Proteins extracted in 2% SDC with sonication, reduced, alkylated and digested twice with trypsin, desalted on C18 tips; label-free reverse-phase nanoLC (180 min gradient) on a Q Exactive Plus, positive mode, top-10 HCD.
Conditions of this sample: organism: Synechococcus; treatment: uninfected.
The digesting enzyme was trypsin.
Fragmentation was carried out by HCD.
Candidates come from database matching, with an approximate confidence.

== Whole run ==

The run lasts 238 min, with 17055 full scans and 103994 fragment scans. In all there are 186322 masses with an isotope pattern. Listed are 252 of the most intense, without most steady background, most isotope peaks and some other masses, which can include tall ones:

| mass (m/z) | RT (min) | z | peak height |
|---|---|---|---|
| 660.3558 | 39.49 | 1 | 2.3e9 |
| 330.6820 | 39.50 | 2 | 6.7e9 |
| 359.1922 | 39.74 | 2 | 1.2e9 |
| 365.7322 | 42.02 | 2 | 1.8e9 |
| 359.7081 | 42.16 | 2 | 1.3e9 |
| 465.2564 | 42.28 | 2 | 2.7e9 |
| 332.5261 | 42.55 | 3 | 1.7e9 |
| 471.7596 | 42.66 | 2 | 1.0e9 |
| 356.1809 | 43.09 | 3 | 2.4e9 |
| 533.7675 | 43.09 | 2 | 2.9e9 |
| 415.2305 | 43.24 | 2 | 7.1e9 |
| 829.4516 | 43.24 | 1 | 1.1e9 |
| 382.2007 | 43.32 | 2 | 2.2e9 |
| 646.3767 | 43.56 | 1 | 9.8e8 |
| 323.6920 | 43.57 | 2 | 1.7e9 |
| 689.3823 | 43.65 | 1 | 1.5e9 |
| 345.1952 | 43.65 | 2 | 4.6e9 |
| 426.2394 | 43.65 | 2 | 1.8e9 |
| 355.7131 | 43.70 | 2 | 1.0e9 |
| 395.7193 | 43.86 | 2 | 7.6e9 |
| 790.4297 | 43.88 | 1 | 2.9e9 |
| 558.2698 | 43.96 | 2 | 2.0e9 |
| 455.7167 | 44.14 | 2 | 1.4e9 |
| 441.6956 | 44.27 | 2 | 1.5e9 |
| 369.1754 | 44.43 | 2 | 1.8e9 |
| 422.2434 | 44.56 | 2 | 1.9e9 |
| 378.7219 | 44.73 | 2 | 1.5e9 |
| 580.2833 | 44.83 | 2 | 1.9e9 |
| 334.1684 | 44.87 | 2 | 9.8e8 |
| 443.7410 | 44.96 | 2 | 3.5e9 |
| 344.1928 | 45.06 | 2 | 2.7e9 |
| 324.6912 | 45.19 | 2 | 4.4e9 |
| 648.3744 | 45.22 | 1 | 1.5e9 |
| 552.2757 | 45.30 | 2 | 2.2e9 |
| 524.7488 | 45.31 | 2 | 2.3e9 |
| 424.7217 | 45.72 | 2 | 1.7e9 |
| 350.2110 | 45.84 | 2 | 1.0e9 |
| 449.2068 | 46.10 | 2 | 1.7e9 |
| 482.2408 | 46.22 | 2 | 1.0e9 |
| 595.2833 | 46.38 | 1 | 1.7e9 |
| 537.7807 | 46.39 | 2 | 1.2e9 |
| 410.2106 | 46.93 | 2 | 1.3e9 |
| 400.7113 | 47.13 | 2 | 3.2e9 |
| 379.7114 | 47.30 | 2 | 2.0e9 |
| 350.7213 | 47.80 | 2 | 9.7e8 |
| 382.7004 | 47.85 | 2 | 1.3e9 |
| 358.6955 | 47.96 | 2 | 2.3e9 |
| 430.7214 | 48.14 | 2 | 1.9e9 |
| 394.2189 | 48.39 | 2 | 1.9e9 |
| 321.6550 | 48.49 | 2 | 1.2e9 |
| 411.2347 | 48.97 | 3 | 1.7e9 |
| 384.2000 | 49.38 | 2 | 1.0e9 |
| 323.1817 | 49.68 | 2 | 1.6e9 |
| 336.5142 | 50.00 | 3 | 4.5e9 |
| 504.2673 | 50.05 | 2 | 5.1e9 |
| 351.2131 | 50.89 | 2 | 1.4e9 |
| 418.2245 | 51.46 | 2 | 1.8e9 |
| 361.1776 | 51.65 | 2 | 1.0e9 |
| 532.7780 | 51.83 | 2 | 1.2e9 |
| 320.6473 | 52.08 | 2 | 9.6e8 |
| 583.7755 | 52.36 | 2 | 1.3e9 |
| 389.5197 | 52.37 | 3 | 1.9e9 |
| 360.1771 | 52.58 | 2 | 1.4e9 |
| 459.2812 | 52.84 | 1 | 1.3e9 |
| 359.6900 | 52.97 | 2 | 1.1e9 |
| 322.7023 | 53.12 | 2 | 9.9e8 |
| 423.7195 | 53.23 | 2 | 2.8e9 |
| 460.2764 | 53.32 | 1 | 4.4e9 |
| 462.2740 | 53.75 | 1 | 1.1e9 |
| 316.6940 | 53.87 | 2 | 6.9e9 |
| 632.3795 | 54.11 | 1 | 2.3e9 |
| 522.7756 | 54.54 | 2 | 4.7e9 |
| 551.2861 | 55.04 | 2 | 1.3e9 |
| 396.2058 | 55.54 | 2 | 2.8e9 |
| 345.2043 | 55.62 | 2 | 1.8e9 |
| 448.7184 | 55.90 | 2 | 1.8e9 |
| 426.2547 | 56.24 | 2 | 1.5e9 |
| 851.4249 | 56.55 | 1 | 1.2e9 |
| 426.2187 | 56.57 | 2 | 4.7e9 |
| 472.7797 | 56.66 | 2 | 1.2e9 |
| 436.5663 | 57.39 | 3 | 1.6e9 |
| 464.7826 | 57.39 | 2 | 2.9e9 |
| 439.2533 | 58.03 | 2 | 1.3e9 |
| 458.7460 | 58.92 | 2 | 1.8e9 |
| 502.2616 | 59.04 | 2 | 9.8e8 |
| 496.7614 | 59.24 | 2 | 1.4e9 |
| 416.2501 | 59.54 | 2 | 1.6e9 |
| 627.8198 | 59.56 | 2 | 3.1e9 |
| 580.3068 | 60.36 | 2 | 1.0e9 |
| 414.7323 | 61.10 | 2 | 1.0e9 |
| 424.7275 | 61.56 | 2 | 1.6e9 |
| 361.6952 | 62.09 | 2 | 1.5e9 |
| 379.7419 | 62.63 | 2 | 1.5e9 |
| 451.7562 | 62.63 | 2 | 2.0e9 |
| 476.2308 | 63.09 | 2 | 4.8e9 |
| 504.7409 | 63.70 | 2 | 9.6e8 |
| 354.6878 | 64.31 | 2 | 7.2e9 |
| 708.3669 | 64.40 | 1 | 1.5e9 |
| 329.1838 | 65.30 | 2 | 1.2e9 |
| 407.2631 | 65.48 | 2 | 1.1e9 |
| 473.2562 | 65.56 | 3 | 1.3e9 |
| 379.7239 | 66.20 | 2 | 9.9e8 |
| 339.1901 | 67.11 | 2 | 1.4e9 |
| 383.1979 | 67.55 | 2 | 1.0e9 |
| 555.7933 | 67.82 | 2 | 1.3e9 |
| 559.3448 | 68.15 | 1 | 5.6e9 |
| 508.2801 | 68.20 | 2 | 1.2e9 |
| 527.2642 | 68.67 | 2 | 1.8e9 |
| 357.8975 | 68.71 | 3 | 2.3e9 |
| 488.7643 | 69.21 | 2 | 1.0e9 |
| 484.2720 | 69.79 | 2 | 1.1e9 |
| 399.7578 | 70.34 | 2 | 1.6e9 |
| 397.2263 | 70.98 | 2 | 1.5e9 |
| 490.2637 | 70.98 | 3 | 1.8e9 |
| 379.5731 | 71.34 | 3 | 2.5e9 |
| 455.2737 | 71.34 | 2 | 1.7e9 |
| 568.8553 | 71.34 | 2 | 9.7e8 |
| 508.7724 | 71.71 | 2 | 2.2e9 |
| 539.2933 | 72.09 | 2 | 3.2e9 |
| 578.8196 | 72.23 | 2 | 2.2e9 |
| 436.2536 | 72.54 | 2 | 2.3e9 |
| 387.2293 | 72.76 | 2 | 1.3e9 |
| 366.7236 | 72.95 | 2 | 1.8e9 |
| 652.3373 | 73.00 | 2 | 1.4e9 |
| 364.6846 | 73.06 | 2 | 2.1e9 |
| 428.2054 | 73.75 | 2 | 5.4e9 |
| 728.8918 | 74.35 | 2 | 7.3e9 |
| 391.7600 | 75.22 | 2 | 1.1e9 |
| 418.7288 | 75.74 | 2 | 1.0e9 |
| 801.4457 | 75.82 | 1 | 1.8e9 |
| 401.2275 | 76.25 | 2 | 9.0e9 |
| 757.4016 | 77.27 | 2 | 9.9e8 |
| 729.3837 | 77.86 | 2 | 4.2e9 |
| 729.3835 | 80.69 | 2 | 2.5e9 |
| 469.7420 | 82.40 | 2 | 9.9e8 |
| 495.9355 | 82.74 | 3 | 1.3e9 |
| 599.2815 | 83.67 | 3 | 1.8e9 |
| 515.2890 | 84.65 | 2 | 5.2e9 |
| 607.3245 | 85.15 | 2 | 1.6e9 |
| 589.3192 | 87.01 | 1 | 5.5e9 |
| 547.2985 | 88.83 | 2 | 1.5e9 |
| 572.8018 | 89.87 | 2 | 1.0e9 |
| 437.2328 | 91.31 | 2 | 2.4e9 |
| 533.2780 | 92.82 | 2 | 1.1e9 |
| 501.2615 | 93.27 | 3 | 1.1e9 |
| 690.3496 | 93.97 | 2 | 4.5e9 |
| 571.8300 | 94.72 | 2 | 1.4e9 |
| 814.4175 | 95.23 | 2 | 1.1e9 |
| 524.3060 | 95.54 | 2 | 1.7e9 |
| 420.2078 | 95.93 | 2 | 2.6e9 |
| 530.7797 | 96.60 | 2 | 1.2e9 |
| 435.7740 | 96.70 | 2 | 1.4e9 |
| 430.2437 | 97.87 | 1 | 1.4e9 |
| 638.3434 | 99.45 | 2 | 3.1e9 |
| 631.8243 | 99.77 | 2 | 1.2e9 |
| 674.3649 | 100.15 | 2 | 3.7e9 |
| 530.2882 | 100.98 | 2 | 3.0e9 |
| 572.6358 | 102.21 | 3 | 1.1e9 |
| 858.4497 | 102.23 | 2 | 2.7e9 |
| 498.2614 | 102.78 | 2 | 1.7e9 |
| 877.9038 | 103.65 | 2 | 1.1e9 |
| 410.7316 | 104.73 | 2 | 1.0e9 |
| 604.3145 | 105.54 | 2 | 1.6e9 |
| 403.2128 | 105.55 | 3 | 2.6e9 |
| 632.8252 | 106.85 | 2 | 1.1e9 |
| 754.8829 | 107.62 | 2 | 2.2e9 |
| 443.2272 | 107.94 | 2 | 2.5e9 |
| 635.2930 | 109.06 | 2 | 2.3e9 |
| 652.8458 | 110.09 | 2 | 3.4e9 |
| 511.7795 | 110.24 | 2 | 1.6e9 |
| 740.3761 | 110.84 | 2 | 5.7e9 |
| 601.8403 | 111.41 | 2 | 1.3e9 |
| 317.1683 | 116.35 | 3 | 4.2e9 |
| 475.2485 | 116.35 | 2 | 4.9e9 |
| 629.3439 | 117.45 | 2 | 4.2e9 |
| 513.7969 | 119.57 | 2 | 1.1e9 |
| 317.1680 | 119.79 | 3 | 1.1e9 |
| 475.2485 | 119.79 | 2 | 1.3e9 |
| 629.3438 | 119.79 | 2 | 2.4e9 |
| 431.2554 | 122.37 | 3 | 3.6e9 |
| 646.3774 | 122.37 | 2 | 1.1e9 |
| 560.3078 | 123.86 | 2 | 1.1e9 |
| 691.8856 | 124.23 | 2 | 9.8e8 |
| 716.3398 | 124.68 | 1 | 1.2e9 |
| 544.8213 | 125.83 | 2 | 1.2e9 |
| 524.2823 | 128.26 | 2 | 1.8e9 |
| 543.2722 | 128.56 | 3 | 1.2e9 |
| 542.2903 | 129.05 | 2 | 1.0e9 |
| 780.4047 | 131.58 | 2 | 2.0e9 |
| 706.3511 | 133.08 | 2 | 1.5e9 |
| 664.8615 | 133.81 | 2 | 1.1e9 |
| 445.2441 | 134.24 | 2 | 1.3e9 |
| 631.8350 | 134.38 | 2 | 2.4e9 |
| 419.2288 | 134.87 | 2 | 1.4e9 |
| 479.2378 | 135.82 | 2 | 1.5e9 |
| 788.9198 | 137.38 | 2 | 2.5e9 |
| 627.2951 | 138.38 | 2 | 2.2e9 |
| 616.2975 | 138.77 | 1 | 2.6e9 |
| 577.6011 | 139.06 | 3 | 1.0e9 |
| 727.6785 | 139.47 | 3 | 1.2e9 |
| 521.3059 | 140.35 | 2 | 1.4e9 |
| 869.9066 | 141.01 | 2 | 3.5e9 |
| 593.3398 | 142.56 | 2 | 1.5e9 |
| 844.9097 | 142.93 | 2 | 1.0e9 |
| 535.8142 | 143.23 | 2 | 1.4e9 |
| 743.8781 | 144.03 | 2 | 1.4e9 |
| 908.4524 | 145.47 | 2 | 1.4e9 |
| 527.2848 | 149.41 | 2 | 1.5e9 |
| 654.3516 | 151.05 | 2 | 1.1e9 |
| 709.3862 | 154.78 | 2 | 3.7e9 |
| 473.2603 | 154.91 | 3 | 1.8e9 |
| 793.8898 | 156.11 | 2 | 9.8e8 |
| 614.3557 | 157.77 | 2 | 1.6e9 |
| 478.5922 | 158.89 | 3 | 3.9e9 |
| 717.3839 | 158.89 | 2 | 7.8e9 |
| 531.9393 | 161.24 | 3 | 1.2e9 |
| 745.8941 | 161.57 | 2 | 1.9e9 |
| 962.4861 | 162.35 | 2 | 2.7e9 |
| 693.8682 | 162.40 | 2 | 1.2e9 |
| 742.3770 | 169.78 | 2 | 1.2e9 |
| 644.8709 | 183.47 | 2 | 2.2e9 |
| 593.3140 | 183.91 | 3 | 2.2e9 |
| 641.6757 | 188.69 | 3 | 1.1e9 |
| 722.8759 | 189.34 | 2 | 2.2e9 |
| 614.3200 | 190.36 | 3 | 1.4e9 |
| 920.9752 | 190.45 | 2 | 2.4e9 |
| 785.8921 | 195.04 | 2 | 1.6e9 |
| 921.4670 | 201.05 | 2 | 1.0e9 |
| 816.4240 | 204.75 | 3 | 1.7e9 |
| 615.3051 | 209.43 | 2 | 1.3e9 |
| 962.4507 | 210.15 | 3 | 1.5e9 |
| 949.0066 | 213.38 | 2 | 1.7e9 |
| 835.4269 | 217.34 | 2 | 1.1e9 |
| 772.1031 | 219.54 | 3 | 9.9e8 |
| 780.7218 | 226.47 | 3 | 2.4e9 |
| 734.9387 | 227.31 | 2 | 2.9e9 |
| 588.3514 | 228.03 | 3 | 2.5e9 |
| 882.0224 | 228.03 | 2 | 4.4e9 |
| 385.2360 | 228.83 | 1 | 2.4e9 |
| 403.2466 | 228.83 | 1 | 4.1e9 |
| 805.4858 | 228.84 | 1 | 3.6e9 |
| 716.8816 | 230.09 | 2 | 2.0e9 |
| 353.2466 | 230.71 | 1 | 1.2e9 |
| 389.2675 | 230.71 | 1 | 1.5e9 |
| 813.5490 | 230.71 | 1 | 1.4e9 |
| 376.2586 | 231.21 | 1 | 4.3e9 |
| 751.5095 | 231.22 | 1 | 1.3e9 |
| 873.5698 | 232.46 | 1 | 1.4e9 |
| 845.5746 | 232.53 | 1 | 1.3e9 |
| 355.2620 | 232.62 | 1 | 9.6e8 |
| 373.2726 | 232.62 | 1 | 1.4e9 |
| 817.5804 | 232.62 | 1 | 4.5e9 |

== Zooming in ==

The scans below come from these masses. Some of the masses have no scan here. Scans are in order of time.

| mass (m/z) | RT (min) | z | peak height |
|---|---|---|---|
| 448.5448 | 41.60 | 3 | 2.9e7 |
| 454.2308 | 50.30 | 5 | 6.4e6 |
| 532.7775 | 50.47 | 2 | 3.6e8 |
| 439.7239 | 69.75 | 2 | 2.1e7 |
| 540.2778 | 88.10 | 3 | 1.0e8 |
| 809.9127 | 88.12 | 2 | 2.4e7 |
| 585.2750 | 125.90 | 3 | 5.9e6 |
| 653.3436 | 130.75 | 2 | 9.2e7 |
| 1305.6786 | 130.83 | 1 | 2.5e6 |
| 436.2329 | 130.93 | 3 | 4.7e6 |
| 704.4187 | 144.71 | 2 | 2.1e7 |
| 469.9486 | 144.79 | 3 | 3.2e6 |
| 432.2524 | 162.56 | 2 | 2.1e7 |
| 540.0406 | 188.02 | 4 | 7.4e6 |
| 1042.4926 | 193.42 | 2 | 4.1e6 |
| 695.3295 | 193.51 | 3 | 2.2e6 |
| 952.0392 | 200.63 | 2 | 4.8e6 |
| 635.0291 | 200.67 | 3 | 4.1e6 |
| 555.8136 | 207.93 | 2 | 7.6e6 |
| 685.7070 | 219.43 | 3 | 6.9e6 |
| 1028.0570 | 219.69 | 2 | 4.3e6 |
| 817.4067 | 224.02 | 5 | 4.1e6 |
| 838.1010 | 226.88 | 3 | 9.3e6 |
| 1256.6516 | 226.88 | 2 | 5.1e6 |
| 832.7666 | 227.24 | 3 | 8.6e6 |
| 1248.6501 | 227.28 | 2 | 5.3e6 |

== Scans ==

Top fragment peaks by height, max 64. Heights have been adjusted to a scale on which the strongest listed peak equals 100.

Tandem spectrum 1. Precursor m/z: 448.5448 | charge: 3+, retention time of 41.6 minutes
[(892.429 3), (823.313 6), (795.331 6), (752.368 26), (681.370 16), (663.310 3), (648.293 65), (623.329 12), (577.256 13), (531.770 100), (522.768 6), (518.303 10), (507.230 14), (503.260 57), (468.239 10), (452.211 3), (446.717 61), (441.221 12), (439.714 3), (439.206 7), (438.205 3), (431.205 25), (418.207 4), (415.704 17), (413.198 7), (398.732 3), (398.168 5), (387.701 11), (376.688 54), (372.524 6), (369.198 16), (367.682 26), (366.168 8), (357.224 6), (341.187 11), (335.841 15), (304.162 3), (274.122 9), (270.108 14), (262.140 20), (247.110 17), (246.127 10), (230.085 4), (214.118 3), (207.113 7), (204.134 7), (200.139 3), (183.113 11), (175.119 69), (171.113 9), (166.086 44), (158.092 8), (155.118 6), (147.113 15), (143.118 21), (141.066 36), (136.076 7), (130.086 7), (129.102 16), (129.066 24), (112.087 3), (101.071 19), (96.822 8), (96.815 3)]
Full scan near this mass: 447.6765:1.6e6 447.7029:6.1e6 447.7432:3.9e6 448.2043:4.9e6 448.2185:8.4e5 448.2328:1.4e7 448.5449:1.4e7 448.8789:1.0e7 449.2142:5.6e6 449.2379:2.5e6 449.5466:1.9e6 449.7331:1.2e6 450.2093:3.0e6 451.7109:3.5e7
Suggested sequence: unidentified

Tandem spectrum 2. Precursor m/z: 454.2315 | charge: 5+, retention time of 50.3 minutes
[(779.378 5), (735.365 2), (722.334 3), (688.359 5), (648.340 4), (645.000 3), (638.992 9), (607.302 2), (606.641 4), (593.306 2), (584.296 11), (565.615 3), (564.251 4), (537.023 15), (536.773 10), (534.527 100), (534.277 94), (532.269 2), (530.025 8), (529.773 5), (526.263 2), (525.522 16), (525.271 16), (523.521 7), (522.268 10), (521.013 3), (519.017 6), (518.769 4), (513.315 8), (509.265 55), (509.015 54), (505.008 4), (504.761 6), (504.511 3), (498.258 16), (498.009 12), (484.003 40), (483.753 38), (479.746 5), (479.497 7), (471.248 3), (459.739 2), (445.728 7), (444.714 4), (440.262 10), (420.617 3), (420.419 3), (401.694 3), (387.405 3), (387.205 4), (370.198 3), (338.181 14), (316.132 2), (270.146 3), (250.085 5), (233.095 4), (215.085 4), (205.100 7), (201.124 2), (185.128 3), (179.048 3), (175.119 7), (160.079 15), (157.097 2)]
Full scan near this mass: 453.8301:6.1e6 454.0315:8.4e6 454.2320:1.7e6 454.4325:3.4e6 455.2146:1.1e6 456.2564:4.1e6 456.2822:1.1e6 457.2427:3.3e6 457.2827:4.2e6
Suggested sequence: MTTPNRPSGRPESSGNRPAPR via the M+2 peak
Estimated probability: 80%
Peak identities: 584.296 [y11^2]; 440.262 [y4]; 522.268 [y15^3]; 205.100 [a2]; 175.119 [y1]; 215.085 [b2-18]; 387.205 [y18^5]; 233.095 [b2]; 387.405 [y18^5 iso1]; 471.248 [y9^2]; 316.132 [b3-18]

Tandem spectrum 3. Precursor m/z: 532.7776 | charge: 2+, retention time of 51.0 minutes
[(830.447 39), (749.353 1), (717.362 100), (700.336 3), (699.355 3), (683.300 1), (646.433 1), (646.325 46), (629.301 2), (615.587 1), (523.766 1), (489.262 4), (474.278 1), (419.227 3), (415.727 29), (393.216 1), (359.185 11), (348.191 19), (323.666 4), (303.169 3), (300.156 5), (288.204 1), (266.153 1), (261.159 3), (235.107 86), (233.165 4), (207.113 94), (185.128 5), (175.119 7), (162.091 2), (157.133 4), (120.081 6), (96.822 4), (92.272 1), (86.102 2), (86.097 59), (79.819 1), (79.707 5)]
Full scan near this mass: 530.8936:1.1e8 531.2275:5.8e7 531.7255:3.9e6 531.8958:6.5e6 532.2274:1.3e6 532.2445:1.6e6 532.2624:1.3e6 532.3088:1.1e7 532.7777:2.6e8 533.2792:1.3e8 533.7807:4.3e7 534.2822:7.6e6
Suggested sequence: no confident match

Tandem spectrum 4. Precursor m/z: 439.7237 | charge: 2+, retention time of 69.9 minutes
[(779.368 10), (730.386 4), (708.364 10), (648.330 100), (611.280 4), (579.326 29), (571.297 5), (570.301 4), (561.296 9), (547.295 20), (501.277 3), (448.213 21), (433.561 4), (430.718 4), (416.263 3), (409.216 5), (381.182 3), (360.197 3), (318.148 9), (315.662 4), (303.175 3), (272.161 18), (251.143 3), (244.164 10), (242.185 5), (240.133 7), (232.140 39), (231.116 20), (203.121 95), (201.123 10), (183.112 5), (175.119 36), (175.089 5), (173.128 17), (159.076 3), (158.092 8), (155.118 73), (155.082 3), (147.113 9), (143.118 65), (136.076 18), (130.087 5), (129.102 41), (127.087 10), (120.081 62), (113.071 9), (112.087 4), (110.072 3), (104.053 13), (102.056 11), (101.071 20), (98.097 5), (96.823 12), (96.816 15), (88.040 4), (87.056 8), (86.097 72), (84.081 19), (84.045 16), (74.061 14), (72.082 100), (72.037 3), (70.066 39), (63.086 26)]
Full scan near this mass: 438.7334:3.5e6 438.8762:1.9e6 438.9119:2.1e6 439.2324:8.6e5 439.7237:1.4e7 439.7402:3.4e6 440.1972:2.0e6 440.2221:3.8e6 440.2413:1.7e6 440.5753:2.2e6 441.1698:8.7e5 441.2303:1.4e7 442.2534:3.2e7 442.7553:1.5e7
Suggested sequence: VMSLTDGR
Estimated probability: 99%
Peak identities: 648.330 [y6]; 72.082 [imm. V]; 203.121 [a2]; 86.097 [imm. L/I]; 232.140 [y2]; 175.119 [y1]; 448.213 [y4]; 231.116 [b2]; 173.128 [internal SL-28]; 74.061 [imm. T]; 104.053 [imm. M]; 779.368 [y7]; 201.123 [internal SL]; 318.148 [b3]; 561.296 [y5]; 158.092 [y1-17]; 183.112 [internal SL-18]; 430.718 [precursor-18^2]; 88.040 [imm. D]; 315.662 [y6-18^2]; 112.087 [imm. R-17]; 381.182 [y7-18^2]

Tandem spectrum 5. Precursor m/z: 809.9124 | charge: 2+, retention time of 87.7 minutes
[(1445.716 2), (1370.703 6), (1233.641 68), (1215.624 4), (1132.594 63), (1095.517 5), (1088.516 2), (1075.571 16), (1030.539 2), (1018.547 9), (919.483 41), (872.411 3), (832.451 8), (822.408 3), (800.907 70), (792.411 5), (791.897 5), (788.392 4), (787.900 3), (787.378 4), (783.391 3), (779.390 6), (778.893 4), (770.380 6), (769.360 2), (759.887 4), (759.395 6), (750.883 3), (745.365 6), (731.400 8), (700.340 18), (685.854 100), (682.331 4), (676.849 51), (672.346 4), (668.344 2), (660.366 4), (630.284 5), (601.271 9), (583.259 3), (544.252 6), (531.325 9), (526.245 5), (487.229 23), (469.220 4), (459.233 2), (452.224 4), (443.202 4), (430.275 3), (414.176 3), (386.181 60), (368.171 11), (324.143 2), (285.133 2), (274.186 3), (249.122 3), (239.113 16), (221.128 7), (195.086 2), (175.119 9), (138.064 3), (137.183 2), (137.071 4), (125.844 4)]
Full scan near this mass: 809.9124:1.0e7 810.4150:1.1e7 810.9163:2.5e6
Suggested sequence: TFHTGGVSTAETGVVR
Estimated probability: 99%
Peak identities: 685.854 [y14^2]; 800.907 [precursor-18^2]; 1233.641 [y13]; 1132.594 [y12]; 386.181 [b3]; 676.849 [y14-18^2]; 919.483 [y9]; 487.229 [b4]; 700.340 [b7]; 239.113 [internal HT]; 1075.571 [y11]; 368.171 [b3-18]; 1018.547 [y10]; 531.325 [y5]; 601.271 [b6]; 175.119 [y1]; 832.451 [y8]; 731.400 [y7]; 221.128 [a2]; 759.395 [y15^2]; 544.252 [b5]; 1370.703 [y14]; 526.245 [b5-18]; 443.202 [internal FHTG]; 682.331 [b7-18]; 672.346 [a7]; 660.366 [y6]; 1215.624 [y13-18]; 469.220 [b4-18]; 787.378 [b8]; 430.275 [y4]; 583.259 [b6-18]; 274.186 [y2]; 249.122 [b2]; 285.133 [internal FH]; 769.360 [b8-18]; 459.233 [a4]

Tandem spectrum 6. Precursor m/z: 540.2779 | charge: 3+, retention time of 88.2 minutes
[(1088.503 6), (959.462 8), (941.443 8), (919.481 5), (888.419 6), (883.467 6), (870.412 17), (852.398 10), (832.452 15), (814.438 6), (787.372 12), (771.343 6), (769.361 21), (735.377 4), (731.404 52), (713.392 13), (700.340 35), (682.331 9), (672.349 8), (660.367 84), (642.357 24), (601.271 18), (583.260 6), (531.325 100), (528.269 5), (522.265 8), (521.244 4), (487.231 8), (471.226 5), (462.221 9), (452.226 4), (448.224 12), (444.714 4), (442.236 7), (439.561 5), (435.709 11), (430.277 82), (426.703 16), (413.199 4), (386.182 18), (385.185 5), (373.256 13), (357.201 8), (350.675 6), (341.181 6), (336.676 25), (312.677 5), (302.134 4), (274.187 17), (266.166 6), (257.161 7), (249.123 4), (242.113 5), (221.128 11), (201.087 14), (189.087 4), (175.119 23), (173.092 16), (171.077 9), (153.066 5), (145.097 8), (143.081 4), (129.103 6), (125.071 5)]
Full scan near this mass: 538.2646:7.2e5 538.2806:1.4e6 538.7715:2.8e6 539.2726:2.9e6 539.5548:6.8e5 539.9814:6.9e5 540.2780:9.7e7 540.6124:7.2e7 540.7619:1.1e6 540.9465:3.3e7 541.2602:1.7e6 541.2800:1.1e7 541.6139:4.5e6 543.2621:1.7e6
The same neutral mass as scan 5, at another charge and at about the same time. Shared peaks include scan 5's y1, y2, y4, y5, y6, y7, y8 and y9.
Suggested sequence: TFHTGGVSTAETGVVR
Estimated probability: 99%
Peak identities: 531.325 [y5]; 660.367 [y6]; 430.277 [y4]; 731.404 [y7]; 700.340 [b7]; 642.357 [y6-18]; 175.119 [y1]; 769.361 [b8-18]; 386.182 [b3]; 601.271 [b6]; 274.187 [y2]; 870.412 [b9-18]; 173.092 [internal TA]; 832.452 [y8]; 201.087 [internal AE]; 713.392 [y7-18]; 373.256 [y3]; 787.372 [b8]; 435.709 [b9-18^2]; 221.128 [a2]; 682.331 [b7-18]; 171.077 [internal ST-18]; 145.097 [internal TA-28]; 959.462 [b10]; 672.349 [a7]; 941.443 [b10-18]; 357.201 [y7-18^2]; 487.231 [b4]; 257.161 [y2-17]; 266.166 [y5^2]; 350.675 [b7^2]; 1088.503 [b11]; 814.438 [y8-18]; 888.419 [b9]; 583.260 [b6-18]; 471.226 [b10-18^2]; 385.185 [b8-18^2]; 919.481 [y9]; 249.123 [b2]; 189.087 [internal ST]; 302.134 [internal TAE]; 444.714 [b9^2]

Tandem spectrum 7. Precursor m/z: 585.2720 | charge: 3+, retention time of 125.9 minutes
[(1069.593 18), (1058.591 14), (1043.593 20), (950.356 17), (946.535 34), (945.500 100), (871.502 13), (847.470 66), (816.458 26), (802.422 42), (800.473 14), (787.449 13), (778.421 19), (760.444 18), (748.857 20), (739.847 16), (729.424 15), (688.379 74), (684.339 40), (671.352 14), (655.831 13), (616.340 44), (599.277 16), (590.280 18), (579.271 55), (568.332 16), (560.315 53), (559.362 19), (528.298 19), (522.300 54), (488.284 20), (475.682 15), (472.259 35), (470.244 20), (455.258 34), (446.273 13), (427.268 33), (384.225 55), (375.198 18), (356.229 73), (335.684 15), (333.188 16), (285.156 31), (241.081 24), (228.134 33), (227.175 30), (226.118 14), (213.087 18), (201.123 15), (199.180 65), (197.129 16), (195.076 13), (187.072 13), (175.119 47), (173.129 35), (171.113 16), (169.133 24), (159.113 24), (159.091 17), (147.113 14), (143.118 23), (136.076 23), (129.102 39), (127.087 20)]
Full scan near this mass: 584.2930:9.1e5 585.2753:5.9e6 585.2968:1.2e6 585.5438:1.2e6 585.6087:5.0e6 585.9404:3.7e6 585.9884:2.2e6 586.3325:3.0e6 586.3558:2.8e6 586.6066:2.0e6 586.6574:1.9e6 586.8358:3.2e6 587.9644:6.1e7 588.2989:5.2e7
Suggested sequence: QEEGLEEHWQIAER
Estimated probability: 90%
Peak identities: 579.271 [precursor-18^3]; 175.119 [y1]; 616.340 [y5]; 802.422 [y6]; 684.339 [y11^2]; 241.081 [b2-17]; 488.284 [y4]; 470.244 [y7^2]; 748.857 [y12^2]; 375.198 [y3]; 590.280 [y9-18^2]; 159.091 [imm. W]; 739.847 [y12-18^2]; 655.831 [y10^2]

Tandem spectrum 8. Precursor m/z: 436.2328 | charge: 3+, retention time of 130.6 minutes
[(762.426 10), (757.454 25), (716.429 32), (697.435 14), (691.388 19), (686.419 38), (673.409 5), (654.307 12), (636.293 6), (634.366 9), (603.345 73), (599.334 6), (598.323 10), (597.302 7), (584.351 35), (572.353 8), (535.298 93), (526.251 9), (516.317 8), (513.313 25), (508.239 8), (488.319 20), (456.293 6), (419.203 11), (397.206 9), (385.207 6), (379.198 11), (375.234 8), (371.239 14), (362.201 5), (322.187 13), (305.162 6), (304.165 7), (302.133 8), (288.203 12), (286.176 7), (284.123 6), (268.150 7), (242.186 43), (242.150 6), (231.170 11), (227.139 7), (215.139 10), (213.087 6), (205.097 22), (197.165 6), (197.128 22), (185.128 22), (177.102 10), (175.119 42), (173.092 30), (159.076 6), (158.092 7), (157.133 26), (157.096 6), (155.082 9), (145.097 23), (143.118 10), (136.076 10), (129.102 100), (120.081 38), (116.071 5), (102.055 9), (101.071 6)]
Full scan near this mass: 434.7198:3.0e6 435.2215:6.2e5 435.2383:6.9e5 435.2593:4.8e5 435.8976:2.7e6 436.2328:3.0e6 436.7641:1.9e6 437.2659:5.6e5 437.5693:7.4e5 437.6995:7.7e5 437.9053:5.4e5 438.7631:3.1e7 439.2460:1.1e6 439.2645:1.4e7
Suggested sequence: ELATEAGVVNFR via the M+1 peak
Estimated probability: 99%
Peak identities: 535.298 [y4]; 175.119 [y1]; 120.081 [imm. F]; 691.388 [y6]; 322.187 [y2]; 654.307 [b7-18]; 419.203 [y3-17]; 215.139 [a2]; 762.426 [y7]; 397.206 [b4-18]; 526.251 [b5-18]; 102.055 [a1]; 634.366 [y5]; 302.133 [internal ATE]; 268.150 [y4^2]; 286.176 [a3]; 158.092 [y1-17]; 305.162 [y2-17]; 284.123 [internal ATE-18]

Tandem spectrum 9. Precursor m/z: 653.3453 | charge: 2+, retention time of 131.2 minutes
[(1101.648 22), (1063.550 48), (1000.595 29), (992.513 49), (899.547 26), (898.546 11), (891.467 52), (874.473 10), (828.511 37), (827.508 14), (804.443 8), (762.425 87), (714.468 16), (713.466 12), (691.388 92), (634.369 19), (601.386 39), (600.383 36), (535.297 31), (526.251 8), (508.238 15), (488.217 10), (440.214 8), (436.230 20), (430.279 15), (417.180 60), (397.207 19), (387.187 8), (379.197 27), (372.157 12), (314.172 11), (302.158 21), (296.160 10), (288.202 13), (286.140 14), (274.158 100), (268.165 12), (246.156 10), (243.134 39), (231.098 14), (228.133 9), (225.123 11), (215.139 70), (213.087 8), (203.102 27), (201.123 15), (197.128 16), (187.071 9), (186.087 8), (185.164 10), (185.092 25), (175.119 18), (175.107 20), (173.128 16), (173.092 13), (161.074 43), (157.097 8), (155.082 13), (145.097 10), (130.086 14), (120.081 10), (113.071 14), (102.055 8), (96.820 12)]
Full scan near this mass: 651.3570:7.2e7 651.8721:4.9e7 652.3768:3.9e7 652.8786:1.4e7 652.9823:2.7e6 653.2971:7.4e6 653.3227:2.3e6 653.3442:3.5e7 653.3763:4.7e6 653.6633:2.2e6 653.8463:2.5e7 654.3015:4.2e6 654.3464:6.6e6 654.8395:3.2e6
Suggested sequence: ELATEAGVVNFR
Estimated probability: 99%
Peak identities: 691.388 [y6]; 762.425 [y7]; 215.139 [a2]; 891.467 [y8]; 992.513 [y9]; 1063.550 [y10]; 243.134 [b2]; 535.297 [y4]; 436.230 [y3]; 634.369 [y5]; 397.207 [b4-18]; 175.119 [y1]; 231.098 [internal TE]; 173.092 [internal AT]; 155.082 [internal AT-18]; 314.172 [b3]; 225.123 [b2-18]; 296.160 [b3-18]; 120.081 [imm. F]; 145.097 [internal AT-28]; 228.133 [internal AGV]; 213.087 [internal TE-18]; 526.251 [b5-18]; 102.055 [a1]; 157.097 [internal GV]
Probable co-eluting peptide: TTTTANLGIALAR, 2+, precursor 651.87. Ions: 203.102 [b2]; 246.156 [y2]; 430.279 [y4]; 600.383 [y6]; 713.466 [y7]; 827.508 [y8]; 898.546 [y9]

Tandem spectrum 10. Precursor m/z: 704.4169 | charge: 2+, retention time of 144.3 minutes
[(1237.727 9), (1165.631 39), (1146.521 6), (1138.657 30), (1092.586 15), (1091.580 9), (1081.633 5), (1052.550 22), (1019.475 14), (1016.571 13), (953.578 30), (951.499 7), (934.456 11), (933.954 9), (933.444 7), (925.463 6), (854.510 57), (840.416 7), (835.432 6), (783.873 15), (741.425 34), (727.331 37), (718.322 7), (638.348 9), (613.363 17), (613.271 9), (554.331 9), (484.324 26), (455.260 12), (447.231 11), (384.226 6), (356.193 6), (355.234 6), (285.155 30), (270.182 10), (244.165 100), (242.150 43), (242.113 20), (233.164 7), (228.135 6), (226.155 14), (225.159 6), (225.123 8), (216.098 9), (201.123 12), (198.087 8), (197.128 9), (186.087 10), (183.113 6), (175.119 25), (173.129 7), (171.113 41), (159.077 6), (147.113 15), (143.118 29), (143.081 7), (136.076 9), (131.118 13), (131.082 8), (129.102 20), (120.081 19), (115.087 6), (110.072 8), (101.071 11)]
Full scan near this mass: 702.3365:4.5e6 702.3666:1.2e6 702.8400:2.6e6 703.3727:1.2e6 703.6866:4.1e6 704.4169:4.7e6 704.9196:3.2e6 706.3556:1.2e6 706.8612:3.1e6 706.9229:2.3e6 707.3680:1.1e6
Suggested sequence: AVVGQVLQEPLVR
Estimated probability: 99%
Peak identities: 854.510 [y7]; 171.113 [b2]; 741.425 [y6]; 285.155 [internal VGQ]; 1138.657 [y10]; 953.578 [y8]; 143.118 [a2]; 484.324 [y4]; 175.119 [y1]; 613.363 [y5]; 455.260 [b5]; 101.071 [imm. Q]; 270.182 [b3]; 554.331 [b6]; 1237.727 [y11]; 384.226 [internal VVGQ]; 1081.633 [y9]

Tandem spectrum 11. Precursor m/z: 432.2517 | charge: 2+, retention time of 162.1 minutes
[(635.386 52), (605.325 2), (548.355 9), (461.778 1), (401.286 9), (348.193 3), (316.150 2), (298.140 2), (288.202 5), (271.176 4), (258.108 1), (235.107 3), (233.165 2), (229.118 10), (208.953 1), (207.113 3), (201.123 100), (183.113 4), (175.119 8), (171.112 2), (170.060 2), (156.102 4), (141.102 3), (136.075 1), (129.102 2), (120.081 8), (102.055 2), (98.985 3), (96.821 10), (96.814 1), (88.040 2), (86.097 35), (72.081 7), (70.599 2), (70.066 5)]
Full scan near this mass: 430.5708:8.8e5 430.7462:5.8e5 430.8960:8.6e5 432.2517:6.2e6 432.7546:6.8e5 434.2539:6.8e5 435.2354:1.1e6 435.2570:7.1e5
Suggested sequence: DISFILR
Estimated probability: 98%
Peak identities: 201.123 [a2]; 635.386 [y5]; 86.097 [imm. L/I]; 229.118 [b2]; 548.355 [y4]; 401.286 [y3]; 175.119 [y1]; 120.081 [imm. F]; 288.202 [y2]; 271.176 [y2-17]; 207.113 [internal SF-28]; 235.107 [internal SF]; 348.193 [internal ISF]; 298.140 [b3-18]; 316.150 [b3]; 88.040 [a1]

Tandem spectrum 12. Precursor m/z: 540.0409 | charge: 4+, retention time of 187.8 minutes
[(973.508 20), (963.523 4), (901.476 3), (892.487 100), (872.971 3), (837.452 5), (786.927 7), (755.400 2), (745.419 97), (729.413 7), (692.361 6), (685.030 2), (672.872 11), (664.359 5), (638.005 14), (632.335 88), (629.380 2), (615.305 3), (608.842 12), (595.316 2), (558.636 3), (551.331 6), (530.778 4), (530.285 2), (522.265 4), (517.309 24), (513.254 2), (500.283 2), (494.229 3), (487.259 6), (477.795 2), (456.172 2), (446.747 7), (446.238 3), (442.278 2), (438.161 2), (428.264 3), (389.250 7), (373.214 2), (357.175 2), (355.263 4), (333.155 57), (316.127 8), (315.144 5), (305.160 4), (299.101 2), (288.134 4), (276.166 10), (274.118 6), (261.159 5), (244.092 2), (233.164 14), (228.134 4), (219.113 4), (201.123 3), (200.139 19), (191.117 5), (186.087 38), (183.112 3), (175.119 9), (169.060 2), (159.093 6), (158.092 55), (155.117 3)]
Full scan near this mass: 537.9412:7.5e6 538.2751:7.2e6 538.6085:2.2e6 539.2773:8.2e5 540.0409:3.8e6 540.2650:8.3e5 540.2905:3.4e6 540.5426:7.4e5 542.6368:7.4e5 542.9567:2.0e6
Suggested sequence: NIQGATDLQDFVGKLERPR
Estimated probability: 99%
Peak identities: 158.092 [y1-17]; 200.139 [a2]; 608.842 [y10^2]; 672.872 [y11^2]; 175.119 [y1]; 729.413 [y12^2]; 786.927 [y13^2]; 551.331 [y9^2]; 837.452 [y14^2]; 664.359 [y11-17^2]; 228.134 [b2]; 428.264 [y7^2]; 872.971 [y15^2]; 901.476 [y16^2]; 558.636 [y14^3]; 357.175 [internal DLQ]; 477.795 [y8^2]

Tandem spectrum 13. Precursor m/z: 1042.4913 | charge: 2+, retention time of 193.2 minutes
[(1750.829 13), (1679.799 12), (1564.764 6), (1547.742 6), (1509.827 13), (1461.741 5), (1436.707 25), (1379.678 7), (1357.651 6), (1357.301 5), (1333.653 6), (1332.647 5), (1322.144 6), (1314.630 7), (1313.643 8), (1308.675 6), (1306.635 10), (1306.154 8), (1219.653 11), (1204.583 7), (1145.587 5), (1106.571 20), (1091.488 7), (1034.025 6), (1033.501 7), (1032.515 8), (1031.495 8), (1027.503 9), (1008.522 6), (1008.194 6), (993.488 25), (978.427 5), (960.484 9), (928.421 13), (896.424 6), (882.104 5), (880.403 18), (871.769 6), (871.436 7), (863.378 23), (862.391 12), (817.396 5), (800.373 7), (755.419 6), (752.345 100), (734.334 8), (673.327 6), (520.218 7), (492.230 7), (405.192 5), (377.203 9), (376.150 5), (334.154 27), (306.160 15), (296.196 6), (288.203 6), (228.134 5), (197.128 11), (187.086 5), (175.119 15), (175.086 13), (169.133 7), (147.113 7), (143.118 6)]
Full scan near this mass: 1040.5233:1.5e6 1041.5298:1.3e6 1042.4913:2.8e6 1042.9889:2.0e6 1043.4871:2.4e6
Suggested sequence: FWADQGC[Carbamidomethyl]LLLQPYDTEK
Estimated probability: 99%
Peak identities: 752.345 [y6]; 334.154 [b2]; 1436.707 [y12]; 993.488 [y8]; 863.378 [y7-17]; 1106.571 [y9]; 880.403 [y7]; 306.160 [a2]; 1750.829 [y15]; 862.391 [y7-18]; 1679.799 [y14]; 1219.653 [y10]; 377.203 [y3]; 734.334 [y6-18]; 520.218 [b4]; 1204.583 [b10]; 1091.488 [b9]; 1379.678 [y11]; 147.113 [y1]; 1314.630 [b11-18]; 492.230 [y4]; 1333.653 [b11 iso1]; 1564.764 [y13]; 1547.742 [y13-17]; 376.150 [internal PYD]; 405.192 [b3]; 1332.647 [b11]

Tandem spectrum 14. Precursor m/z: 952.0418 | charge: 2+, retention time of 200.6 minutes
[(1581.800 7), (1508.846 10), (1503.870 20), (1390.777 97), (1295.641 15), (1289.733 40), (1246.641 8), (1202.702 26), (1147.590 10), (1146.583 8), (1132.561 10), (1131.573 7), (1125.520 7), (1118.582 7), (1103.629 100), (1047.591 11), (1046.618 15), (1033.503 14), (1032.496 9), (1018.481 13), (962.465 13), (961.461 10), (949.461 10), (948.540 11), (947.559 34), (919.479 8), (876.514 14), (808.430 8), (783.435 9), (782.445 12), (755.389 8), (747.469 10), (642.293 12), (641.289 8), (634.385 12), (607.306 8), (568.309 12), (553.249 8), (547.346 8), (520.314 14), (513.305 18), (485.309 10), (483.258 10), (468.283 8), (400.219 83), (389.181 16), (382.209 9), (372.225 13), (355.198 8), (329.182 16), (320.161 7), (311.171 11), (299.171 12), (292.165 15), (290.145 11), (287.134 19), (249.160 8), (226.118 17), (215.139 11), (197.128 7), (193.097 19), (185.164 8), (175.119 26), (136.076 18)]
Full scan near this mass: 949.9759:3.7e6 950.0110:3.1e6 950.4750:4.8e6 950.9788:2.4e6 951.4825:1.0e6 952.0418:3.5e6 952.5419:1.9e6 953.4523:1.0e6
Suggested sequence: LTNAITSVGVAELSTSVLK
Estimated probability: 99%
Peak identities: 1103.629 [y11]; 1390.777 [y14]; 400.219 [b4]; 1289.733 [y13]; 947.559 [y9]; 1202.702 [y12]; 1503.870 [y15]; 287.134 [internal TNA]; 513.305 [b5]; 329.182 [b3]; 1046.618 [y10]; 876.514 [y8]; 372.225 [a4]; 782.445 [b8-18]; 299.171 [internal NAI]; 634.385 [y6]; 311.171 [b3-18]; 215.139 [b2]; 485.309 [a5]; 747.469 [y7]; 382.209 [b4-18]; 783.435 [b8-17]; 547.346 [y5]; 197.128 [b2-18]

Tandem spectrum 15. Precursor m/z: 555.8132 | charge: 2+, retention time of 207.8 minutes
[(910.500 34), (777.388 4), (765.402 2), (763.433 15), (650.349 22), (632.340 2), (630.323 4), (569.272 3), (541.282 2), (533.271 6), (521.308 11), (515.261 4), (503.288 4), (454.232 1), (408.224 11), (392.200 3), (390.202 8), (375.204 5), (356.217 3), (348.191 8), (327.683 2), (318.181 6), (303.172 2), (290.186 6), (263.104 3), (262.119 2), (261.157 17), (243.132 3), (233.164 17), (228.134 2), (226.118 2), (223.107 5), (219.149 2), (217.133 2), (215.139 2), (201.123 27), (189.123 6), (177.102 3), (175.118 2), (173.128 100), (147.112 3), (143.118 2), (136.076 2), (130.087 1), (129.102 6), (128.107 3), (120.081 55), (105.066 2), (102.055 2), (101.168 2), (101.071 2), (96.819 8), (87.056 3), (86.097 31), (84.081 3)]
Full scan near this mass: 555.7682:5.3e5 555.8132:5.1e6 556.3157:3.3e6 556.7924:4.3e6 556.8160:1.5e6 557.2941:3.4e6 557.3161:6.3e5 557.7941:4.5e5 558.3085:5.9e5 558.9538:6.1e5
Suggested sequence: SIFLELFNK
Estimated probability: 99%
Peak identities: 173.128 [a2]; 120.081 [imm. F]; 910.500 [y7]; 86.097 [imm. L/I]; 201.123 [b2]; 650.349 [y5]; 261.157 [y2]; 763.433 [y6]; 408.224 [y3]; 521.308 [y4]; 390.202 [internal FLE]; 348.191 [b3]; 129.102 [y1-18]; 375.204 [internal LFN]; 503.288 [y8-18^2]; 243.132 [internal LE]; 147.112 [y1]; 87.056 [imm. N]; 84.081 [imm. K-17]; 356.217 [internal LEL]; 632.340 [y5-18]; 262.119 [internal FN]; 102.055 [imm. E]; 215.139 [internal LE-28]; 130.087 [y1-17]

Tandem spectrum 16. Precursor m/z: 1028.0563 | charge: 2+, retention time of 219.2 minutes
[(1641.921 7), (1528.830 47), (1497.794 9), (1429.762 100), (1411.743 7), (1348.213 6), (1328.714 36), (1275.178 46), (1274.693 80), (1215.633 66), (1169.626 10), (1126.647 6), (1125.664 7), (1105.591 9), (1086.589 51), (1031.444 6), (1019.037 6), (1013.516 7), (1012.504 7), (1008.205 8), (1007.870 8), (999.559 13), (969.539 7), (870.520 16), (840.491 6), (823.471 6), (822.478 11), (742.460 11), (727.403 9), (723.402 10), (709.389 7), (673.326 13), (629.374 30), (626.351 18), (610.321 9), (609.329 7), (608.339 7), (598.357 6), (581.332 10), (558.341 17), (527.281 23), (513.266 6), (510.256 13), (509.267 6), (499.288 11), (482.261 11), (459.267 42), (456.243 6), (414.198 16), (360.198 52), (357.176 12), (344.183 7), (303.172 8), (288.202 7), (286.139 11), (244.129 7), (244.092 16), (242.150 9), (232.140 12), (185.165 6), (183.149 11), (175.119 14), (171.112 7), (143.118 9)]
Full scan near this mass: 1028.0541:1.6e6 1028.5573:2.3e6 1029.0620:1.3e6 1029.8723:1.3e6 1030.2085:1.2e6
Suggested sequence: GLDQLVTLESEQIAVVGAGR
Estimated probability: 99%
Peak identities: 1429.762 [y14]; 1215.633 [y12]; 360.198 [y4]; 1086.589 [y11]; 1528.830 [y15]; 459.267 [y5]; 1328.714 [y13]; 629.374 [y7]; 527.281 [b5]; 626.351 [b6]; 558.341 [y6]; 414.198 [b4]; 244.092 [internal DQ]; 870.520 [y9]; 175.119 [y1]; 999.559 [y10]; 510.256 [b5-17]; 232.140 [y2]; 357.176 [internal LDQ]; 742.460 [y8]; 286.139 [b3]; 499.288 [a5]; 822.478 [b8-18]; 242.150 [internal QL]; 727.403 [b7]; 143.118 [a2]; 1497.794 [b14]; 171.112 [b2]; 1411.743 [y14-18]; 609.329 [b6-17]; 1641.921 [y16]; 709.389 [b7-18]; 344.183 [internal TLE]; 608.339 [b6-18]; 840.491 [b8]; 509.267 [b5-18]; 598.357 [a6]; 456.243 [internal DQLV]

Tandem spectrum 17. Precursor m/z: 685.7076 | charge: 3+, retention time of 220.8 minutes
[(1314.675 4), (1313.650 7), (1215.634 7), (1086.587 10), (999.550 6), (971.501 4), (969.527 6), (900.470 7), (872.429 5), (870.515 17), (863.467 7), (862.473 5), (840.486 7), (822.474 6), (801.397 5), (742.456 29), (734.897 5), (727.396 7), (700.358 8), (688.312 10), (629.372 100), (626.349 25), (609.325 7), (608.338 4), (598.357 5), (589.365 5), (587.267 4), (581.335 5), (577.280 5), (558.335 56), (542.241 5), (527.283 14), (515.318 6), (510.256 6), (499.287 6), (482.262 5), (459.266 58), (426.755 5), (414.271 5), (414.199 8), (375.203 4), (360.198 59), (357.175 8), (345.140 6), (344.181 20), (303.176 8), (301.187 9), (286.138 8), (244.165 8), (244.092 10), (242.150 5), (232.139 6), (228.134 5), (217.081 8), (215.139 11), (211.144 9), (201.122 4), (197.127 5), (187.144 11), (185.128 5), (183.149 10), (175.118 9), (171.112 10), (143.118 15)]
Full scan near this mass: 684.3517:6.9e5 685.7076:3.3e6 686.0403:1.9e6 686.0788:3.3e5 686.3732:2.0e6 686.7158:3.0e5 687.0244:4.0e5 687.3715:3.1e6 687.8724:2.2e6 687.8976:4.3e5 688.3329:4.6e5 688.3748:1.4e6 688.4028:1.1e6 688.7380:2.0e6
Same neutral mass as scan 16, at another charge, but 2 min later. Recurring here: that scan's y5, y6, y7, y8, y9, y10, y11 and y12.
Suggested sequence: GLDQLVTLESEQIAVVGAGR
Estimated probability: 99%
Peak identities: 629.372 [y7]; 360.198 [y4]; 459.266 [y5]; 558.335 [y6]; 742.456 [y8]; 626.349 [b6]; 344.181 [internal TLE]; 870.515 [y9]; 143.118 [a2]; 527.283 [b5]; 215.139 [internal TL]; 187.144 [internal TL-28]; 244.092 [internal DQ]; 1086.587 [y11]; 171.112 [b2]; 175.118 [y1]; 303.176 [y3]; 286.138 [b3]; 357.175 [internal LDQ]; 217.081 [internal ES]; 414.199 [b4]; 609.325 [b6-17]; 1215.634 [y12]; 1313.650 [b12]; 727.396 [b7]; 840.486 [b8]; 345.140 [internal SEQ]; 822.474 [b8-18]; 510.256 [b5-17]; 499.287 [a5]; 232.139 [y2]; 999.550 [y10]; 969.527 [b9]; 598.357 [a6]; 228.134 [internal VGA]; 185.128 [internal IA]; 197.127 [internal TL-18]; 242.150 [internal QL]; 201.122 [internal VT]; 608.338 [b6-18]

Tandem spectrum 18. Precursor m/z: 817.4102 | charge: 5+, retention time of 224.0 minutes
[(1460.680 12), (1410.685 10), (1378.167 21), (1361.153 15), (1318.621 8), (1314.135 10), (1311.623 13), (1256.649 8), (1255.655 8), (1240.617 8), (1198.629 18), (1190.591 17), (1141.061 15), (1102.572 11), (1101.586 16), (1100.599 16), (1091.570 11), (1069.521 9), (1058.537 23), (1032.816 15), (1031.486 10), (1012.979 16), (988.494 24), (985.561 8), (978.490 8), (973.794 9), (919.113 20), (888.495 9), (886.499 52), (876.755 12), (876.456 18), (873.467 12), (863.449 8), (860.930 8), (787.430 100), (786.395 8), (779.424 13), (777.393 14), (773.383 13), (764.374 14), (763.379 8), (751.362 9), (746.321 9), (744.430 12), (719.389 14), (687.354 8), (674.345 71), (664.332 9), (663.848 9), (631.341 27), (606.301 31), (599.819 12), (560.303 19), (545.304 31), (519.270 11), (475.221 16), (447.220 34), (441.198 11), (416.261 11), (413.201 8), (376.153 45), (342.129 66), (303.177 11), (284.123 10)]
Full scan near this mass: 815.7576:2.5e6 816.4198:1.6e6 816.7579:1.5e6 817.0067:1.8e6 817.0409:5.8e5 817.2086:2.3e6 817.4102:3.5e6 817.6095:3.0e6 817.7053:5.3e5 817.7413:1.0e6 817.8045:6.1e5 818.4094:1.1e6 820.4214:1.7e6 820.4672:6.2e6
Suggested sequence: M[Oxidation]EVVGQLFDPTLHEAVLREESTEQPEDVVIEELQR via the M+2 peak
Estimated probability: 90%
Peak identities: 787.430 [y6]; 674.345 [y5]; 342.129 [internal PED]; 886.499 [y7]; 376.153 [b3]; 545.304 [y4]; 1378.167 [b24^2]; 919.113 [b24^3]; 475.221 [b4]; 1100.599 [y9]; 1032.816 [b27^3]; 1141.061 [y19-18^2]; 773.383 [b7]; 441.198 [internal PEDV]; 416.261 [y3]; 303.177 [y2]; 1314.135 [b23^2]; 663.848 [y11^2]; 985.561 [y8]; 1240.617 [b22-18^2]

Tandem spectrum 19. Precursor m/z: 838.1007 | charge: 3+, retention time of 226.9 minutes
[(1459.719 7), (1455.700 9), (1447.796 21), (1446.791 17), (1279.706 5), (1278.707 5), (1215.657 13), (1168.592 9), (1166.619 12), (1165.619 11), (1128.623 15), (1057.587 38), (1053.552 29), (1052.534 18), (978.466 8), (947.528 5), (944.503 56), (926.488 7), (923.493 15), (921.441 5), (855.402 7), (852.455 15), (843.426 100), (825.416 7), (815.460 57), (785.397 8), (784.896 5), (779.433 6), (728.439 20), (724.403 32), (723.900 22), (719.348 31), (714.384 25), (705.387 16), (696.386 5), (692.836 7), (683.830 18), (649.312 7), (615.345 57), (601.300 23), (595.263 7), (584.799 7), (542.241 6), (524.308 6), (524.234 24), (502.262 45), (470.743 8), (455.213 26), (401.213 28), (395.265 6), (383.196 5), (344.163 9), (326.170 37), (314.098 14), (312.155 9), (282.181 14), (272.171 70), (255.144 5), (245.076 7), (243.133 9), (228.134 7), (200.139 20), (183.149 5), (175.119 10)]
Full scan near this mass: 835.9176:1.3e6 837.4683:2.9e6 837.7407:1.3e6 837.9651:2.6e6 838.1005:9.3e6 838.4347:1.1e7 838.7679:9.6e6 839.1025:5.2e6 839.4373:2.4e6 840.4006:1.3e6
Suggested sequence: M[Oxidation]PVSAVLEPLDESALESILTEPR
Estimated probability: 98%
Peak identities: 843.426 [b8]; 272.171 [y2]; 815.460 [y7]; 615.345 [y5]; 944.503 [y8]; 502.262 [y4]; 1057.587 [y9]; 326.170 [internal PLD]; 401.213 [y3]; 455.213 [internal EPLD]; 714.384 [b7]; 601.300 [b6]; 1128.623 [y10]; 1215.657 [y11]; 175.119 [y1]; 243.133 [internal LE]; 344.163 [b3]; 1168.592 [b11]; 1455.700 [b14]; 245.076 [internal DE]; 1459.719 [y13]; 825.416 [b8-18]; 926.488 [y8-18]; 779.433 [b8-64]; 542.241 [internal PLDES]; 255.144 [y2-17]
Probable co-eluting peptide: NIPALLEAFGSSSVLR, 2+, precursor 837.47. Ions: 228.134 [b2]; 705.387 [y7]; 852.455 [y8]; 923.493 [y9]; 1052.534 [y10]; 1165.619 [y11]; 1278.707 [y12]; 1446.791 [y14]

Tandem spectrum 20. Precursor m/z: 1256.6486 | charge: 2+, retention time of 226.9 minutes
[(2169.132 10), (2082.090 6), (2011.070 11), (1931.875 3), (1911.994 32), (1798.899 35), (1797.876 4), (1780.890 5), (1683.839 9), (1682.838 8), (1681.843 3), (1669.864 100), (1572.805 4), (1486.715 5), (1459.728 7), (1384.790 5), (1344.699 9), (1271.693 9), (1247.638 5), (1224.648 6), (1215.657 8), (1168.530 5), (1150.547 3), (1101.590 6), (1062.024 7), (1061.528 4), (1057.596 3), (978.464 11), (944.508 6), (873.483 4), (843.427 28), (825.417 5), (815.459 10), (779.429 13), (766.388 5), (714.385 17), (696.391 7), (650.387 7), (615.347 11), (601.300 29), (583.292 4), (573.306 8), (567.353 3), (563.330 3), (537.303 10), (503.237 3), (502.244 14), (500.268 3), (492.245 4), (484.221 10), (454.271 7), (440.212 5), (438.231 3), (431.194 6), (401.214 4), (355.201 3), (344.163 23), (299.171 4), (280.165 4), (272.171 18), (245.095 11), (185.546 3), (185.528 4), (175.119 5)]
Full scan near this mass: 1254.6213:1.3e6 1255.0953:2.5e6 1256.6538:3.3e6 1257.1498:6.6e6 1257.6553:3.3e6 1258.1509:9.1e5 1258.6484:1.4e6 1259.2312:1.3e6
Same neutral mass as scan 19, in a different charge state and at about the same time. The peaks in common include scan 19's y2, y3, y5, y7, y8, y9, y11 and y13.
Suggested sequence: M[Oxidation]PVSAVLEPLDESALESILTEPR
Estimated probability: 99%
Peak identities: 1669.864 [y15]; 1798.899 [y16]; 1911.994 [y17]; 601.300 [b6]; 843.427 [b8]; 344.163 [b3]; 272.171 [y2]; 714.385 [b7]; 779.429 [b8-64]; 245.095 [b2]; 615.347 [y5]; 2169.132 [y20]; 815.459 [y7]; 484.221 [b5-18]; 537.303 [b6-64]; 1344.699 [y12]; 1215.657 [y11]; 573.306 [a6]; 650.387 [b7-64]; 1459.728 [y13]; 944.508 [y8]; 1224.648 [precursor-64^2]; 431.194 [b4]; 2082.090 [y19]; 825.417 [b8-18]; 175.119 [y1]; 1247.638 [precursor-18^2]; 1780.890 [y16-18]; 583.292 [b6-18]; 280.165 [b3-64]; 401.214 [y3]; 1572.805 [y14]; 1057.596 [y9]; 567.353 [internal PVSAVL]; 438.231 [b5-64]

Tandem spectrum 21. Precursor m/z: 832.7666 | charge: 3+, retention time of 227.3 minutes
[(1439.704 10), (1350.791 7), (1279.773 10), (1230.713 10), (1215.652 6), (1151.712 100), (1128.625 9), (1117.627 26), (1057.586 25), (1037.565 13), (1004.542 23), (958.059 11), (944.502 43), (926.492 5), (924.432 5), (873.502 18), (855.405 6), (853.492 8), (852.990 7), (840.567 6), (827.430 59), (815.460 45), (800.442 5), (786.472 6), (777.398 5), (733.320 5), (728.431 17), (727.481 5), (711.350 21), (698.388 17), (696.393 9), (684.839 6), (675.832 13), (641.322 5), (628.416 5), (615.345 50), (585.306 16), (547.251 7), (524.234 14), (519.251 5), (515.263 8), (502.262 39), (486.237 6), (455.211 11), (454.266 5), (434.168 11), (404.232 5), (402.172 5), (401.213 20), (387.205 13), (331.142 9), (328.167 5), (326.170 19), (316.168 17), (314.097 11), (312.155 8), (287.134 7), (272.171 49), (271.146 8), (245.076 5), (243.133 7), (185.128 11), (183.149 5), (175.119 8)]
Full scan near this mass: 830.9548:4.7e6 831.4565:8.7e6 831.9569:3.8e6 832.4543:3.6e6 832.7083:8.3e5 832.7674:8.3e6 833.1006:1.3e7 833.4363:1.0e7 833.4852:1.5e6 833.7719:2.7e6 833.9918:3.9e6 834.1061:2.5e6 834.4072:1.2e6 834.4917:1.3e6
Compared with scan 19, the neutral mass is about 16.00 Da lighter. Recurring here: scan 19's y3, y4, y5, y7, y8, y9, y10 and y11. Moved by the same mass: that scan's b3 to 328.167, b6 to 585.306, b7 to 698.388, b8 to 827.430, b14 to 1439.704.
Suggested sequence: MPVSAVLEPLDESALESILTEPR
Estimated probability: 99%
Peak identities: 827.430 [b8]; 615.345 [y5]; 272.171 [y2]; 815.460 [y7]; 944.502 [y8]; 502.262 [y4]; 1057.586 [y9]; 401.213 [y3]; 326.170 [internal PLD]; 728.431 [y6]; 698.388 [b7]; 585.306 [b6]; 1037.565 [b10]; 185.128 [internal AL]; 455.211 [internal EPLD]; 1439.704 [b14]; 1128.625 [y10]; 175.119 [y1]; 243.133 [internal LE]; 1215.652 [y11]; 486.237 [b5]; 328.167 [b3]; 245.076 [internal DE]; 926.492 [y8-18]; 454.266 [internal PVSAV]

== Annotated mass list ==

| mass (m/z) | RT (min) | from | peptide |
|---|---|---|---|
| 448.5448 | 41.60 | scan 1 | unlabelled |
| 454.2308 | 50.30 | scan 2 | MTTPNRPSGRPESSGNRPAPR via the M+2 peak (uncertain) |
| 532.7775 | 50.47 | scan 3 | unlabelled |
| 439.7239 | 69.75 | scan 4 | VMSLTDGR |
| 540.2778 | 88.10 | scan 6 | TFHTGGVSTAETGVVR |
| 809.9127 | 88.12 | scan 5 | TFHTGGVSTAETGVVR |
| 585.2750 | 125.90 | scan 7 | QEEGLEEHWQIAER |
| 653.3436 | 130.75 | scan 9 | ELATEAGVVNFR |
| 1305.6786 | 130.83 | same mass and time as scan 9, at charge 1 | ELATEAGVVNFR |
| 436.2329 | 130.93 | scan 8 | ELATEAGVVNFR via the M+1 peak |
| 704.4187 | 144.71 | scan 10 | AVVGQVLQEPLVR |
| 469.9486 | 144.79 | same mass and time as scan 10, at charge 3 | AVVGQVLQEPLVR |
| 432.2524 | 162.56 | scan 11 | DISFILR |
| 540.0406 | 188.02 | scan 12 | NIQGATDLQDFVGKLERPR |
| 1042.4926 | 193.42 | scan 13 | FWADQGC[Carbamidomethyl]LLLQPYDTEK |
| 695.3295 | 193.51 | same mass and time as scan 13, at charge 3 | FWADQGC[Carbamidomethyl]LLLQPYDTEK |
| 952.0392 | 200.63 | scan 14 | LTNAITSVGVAELSTSVLK |
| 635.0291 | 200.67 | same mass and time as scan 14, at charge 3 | LTNAITSVGVAELSTSVLK |
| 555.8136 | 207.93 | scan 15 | SIFLELFNK |
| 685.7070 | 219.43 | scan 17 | GLDQLVTLESEQIAVVGAGR |
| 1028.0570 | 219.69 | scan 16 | GLDQLVTLESEQIAVVGAGR |
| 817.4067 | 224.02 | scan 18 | M[Oxidation]EVVGQLFDPTLHEAVLREESTEQPEDVVIEELQR via the M+2 peak |
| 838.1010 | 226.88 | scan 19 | M[Oxidation]PVSAVLEPLDESALESILTEPR |
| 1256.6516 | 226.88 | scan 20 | M[Oxidation]PVSAVLEPLDESALESILTEPR |
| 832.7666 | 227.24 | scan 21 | MPVSAVLEPLDESALESILTEPR |
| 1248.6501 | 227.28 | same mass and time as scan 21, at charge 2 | MPVSAVLEPLDESALESILTEPR |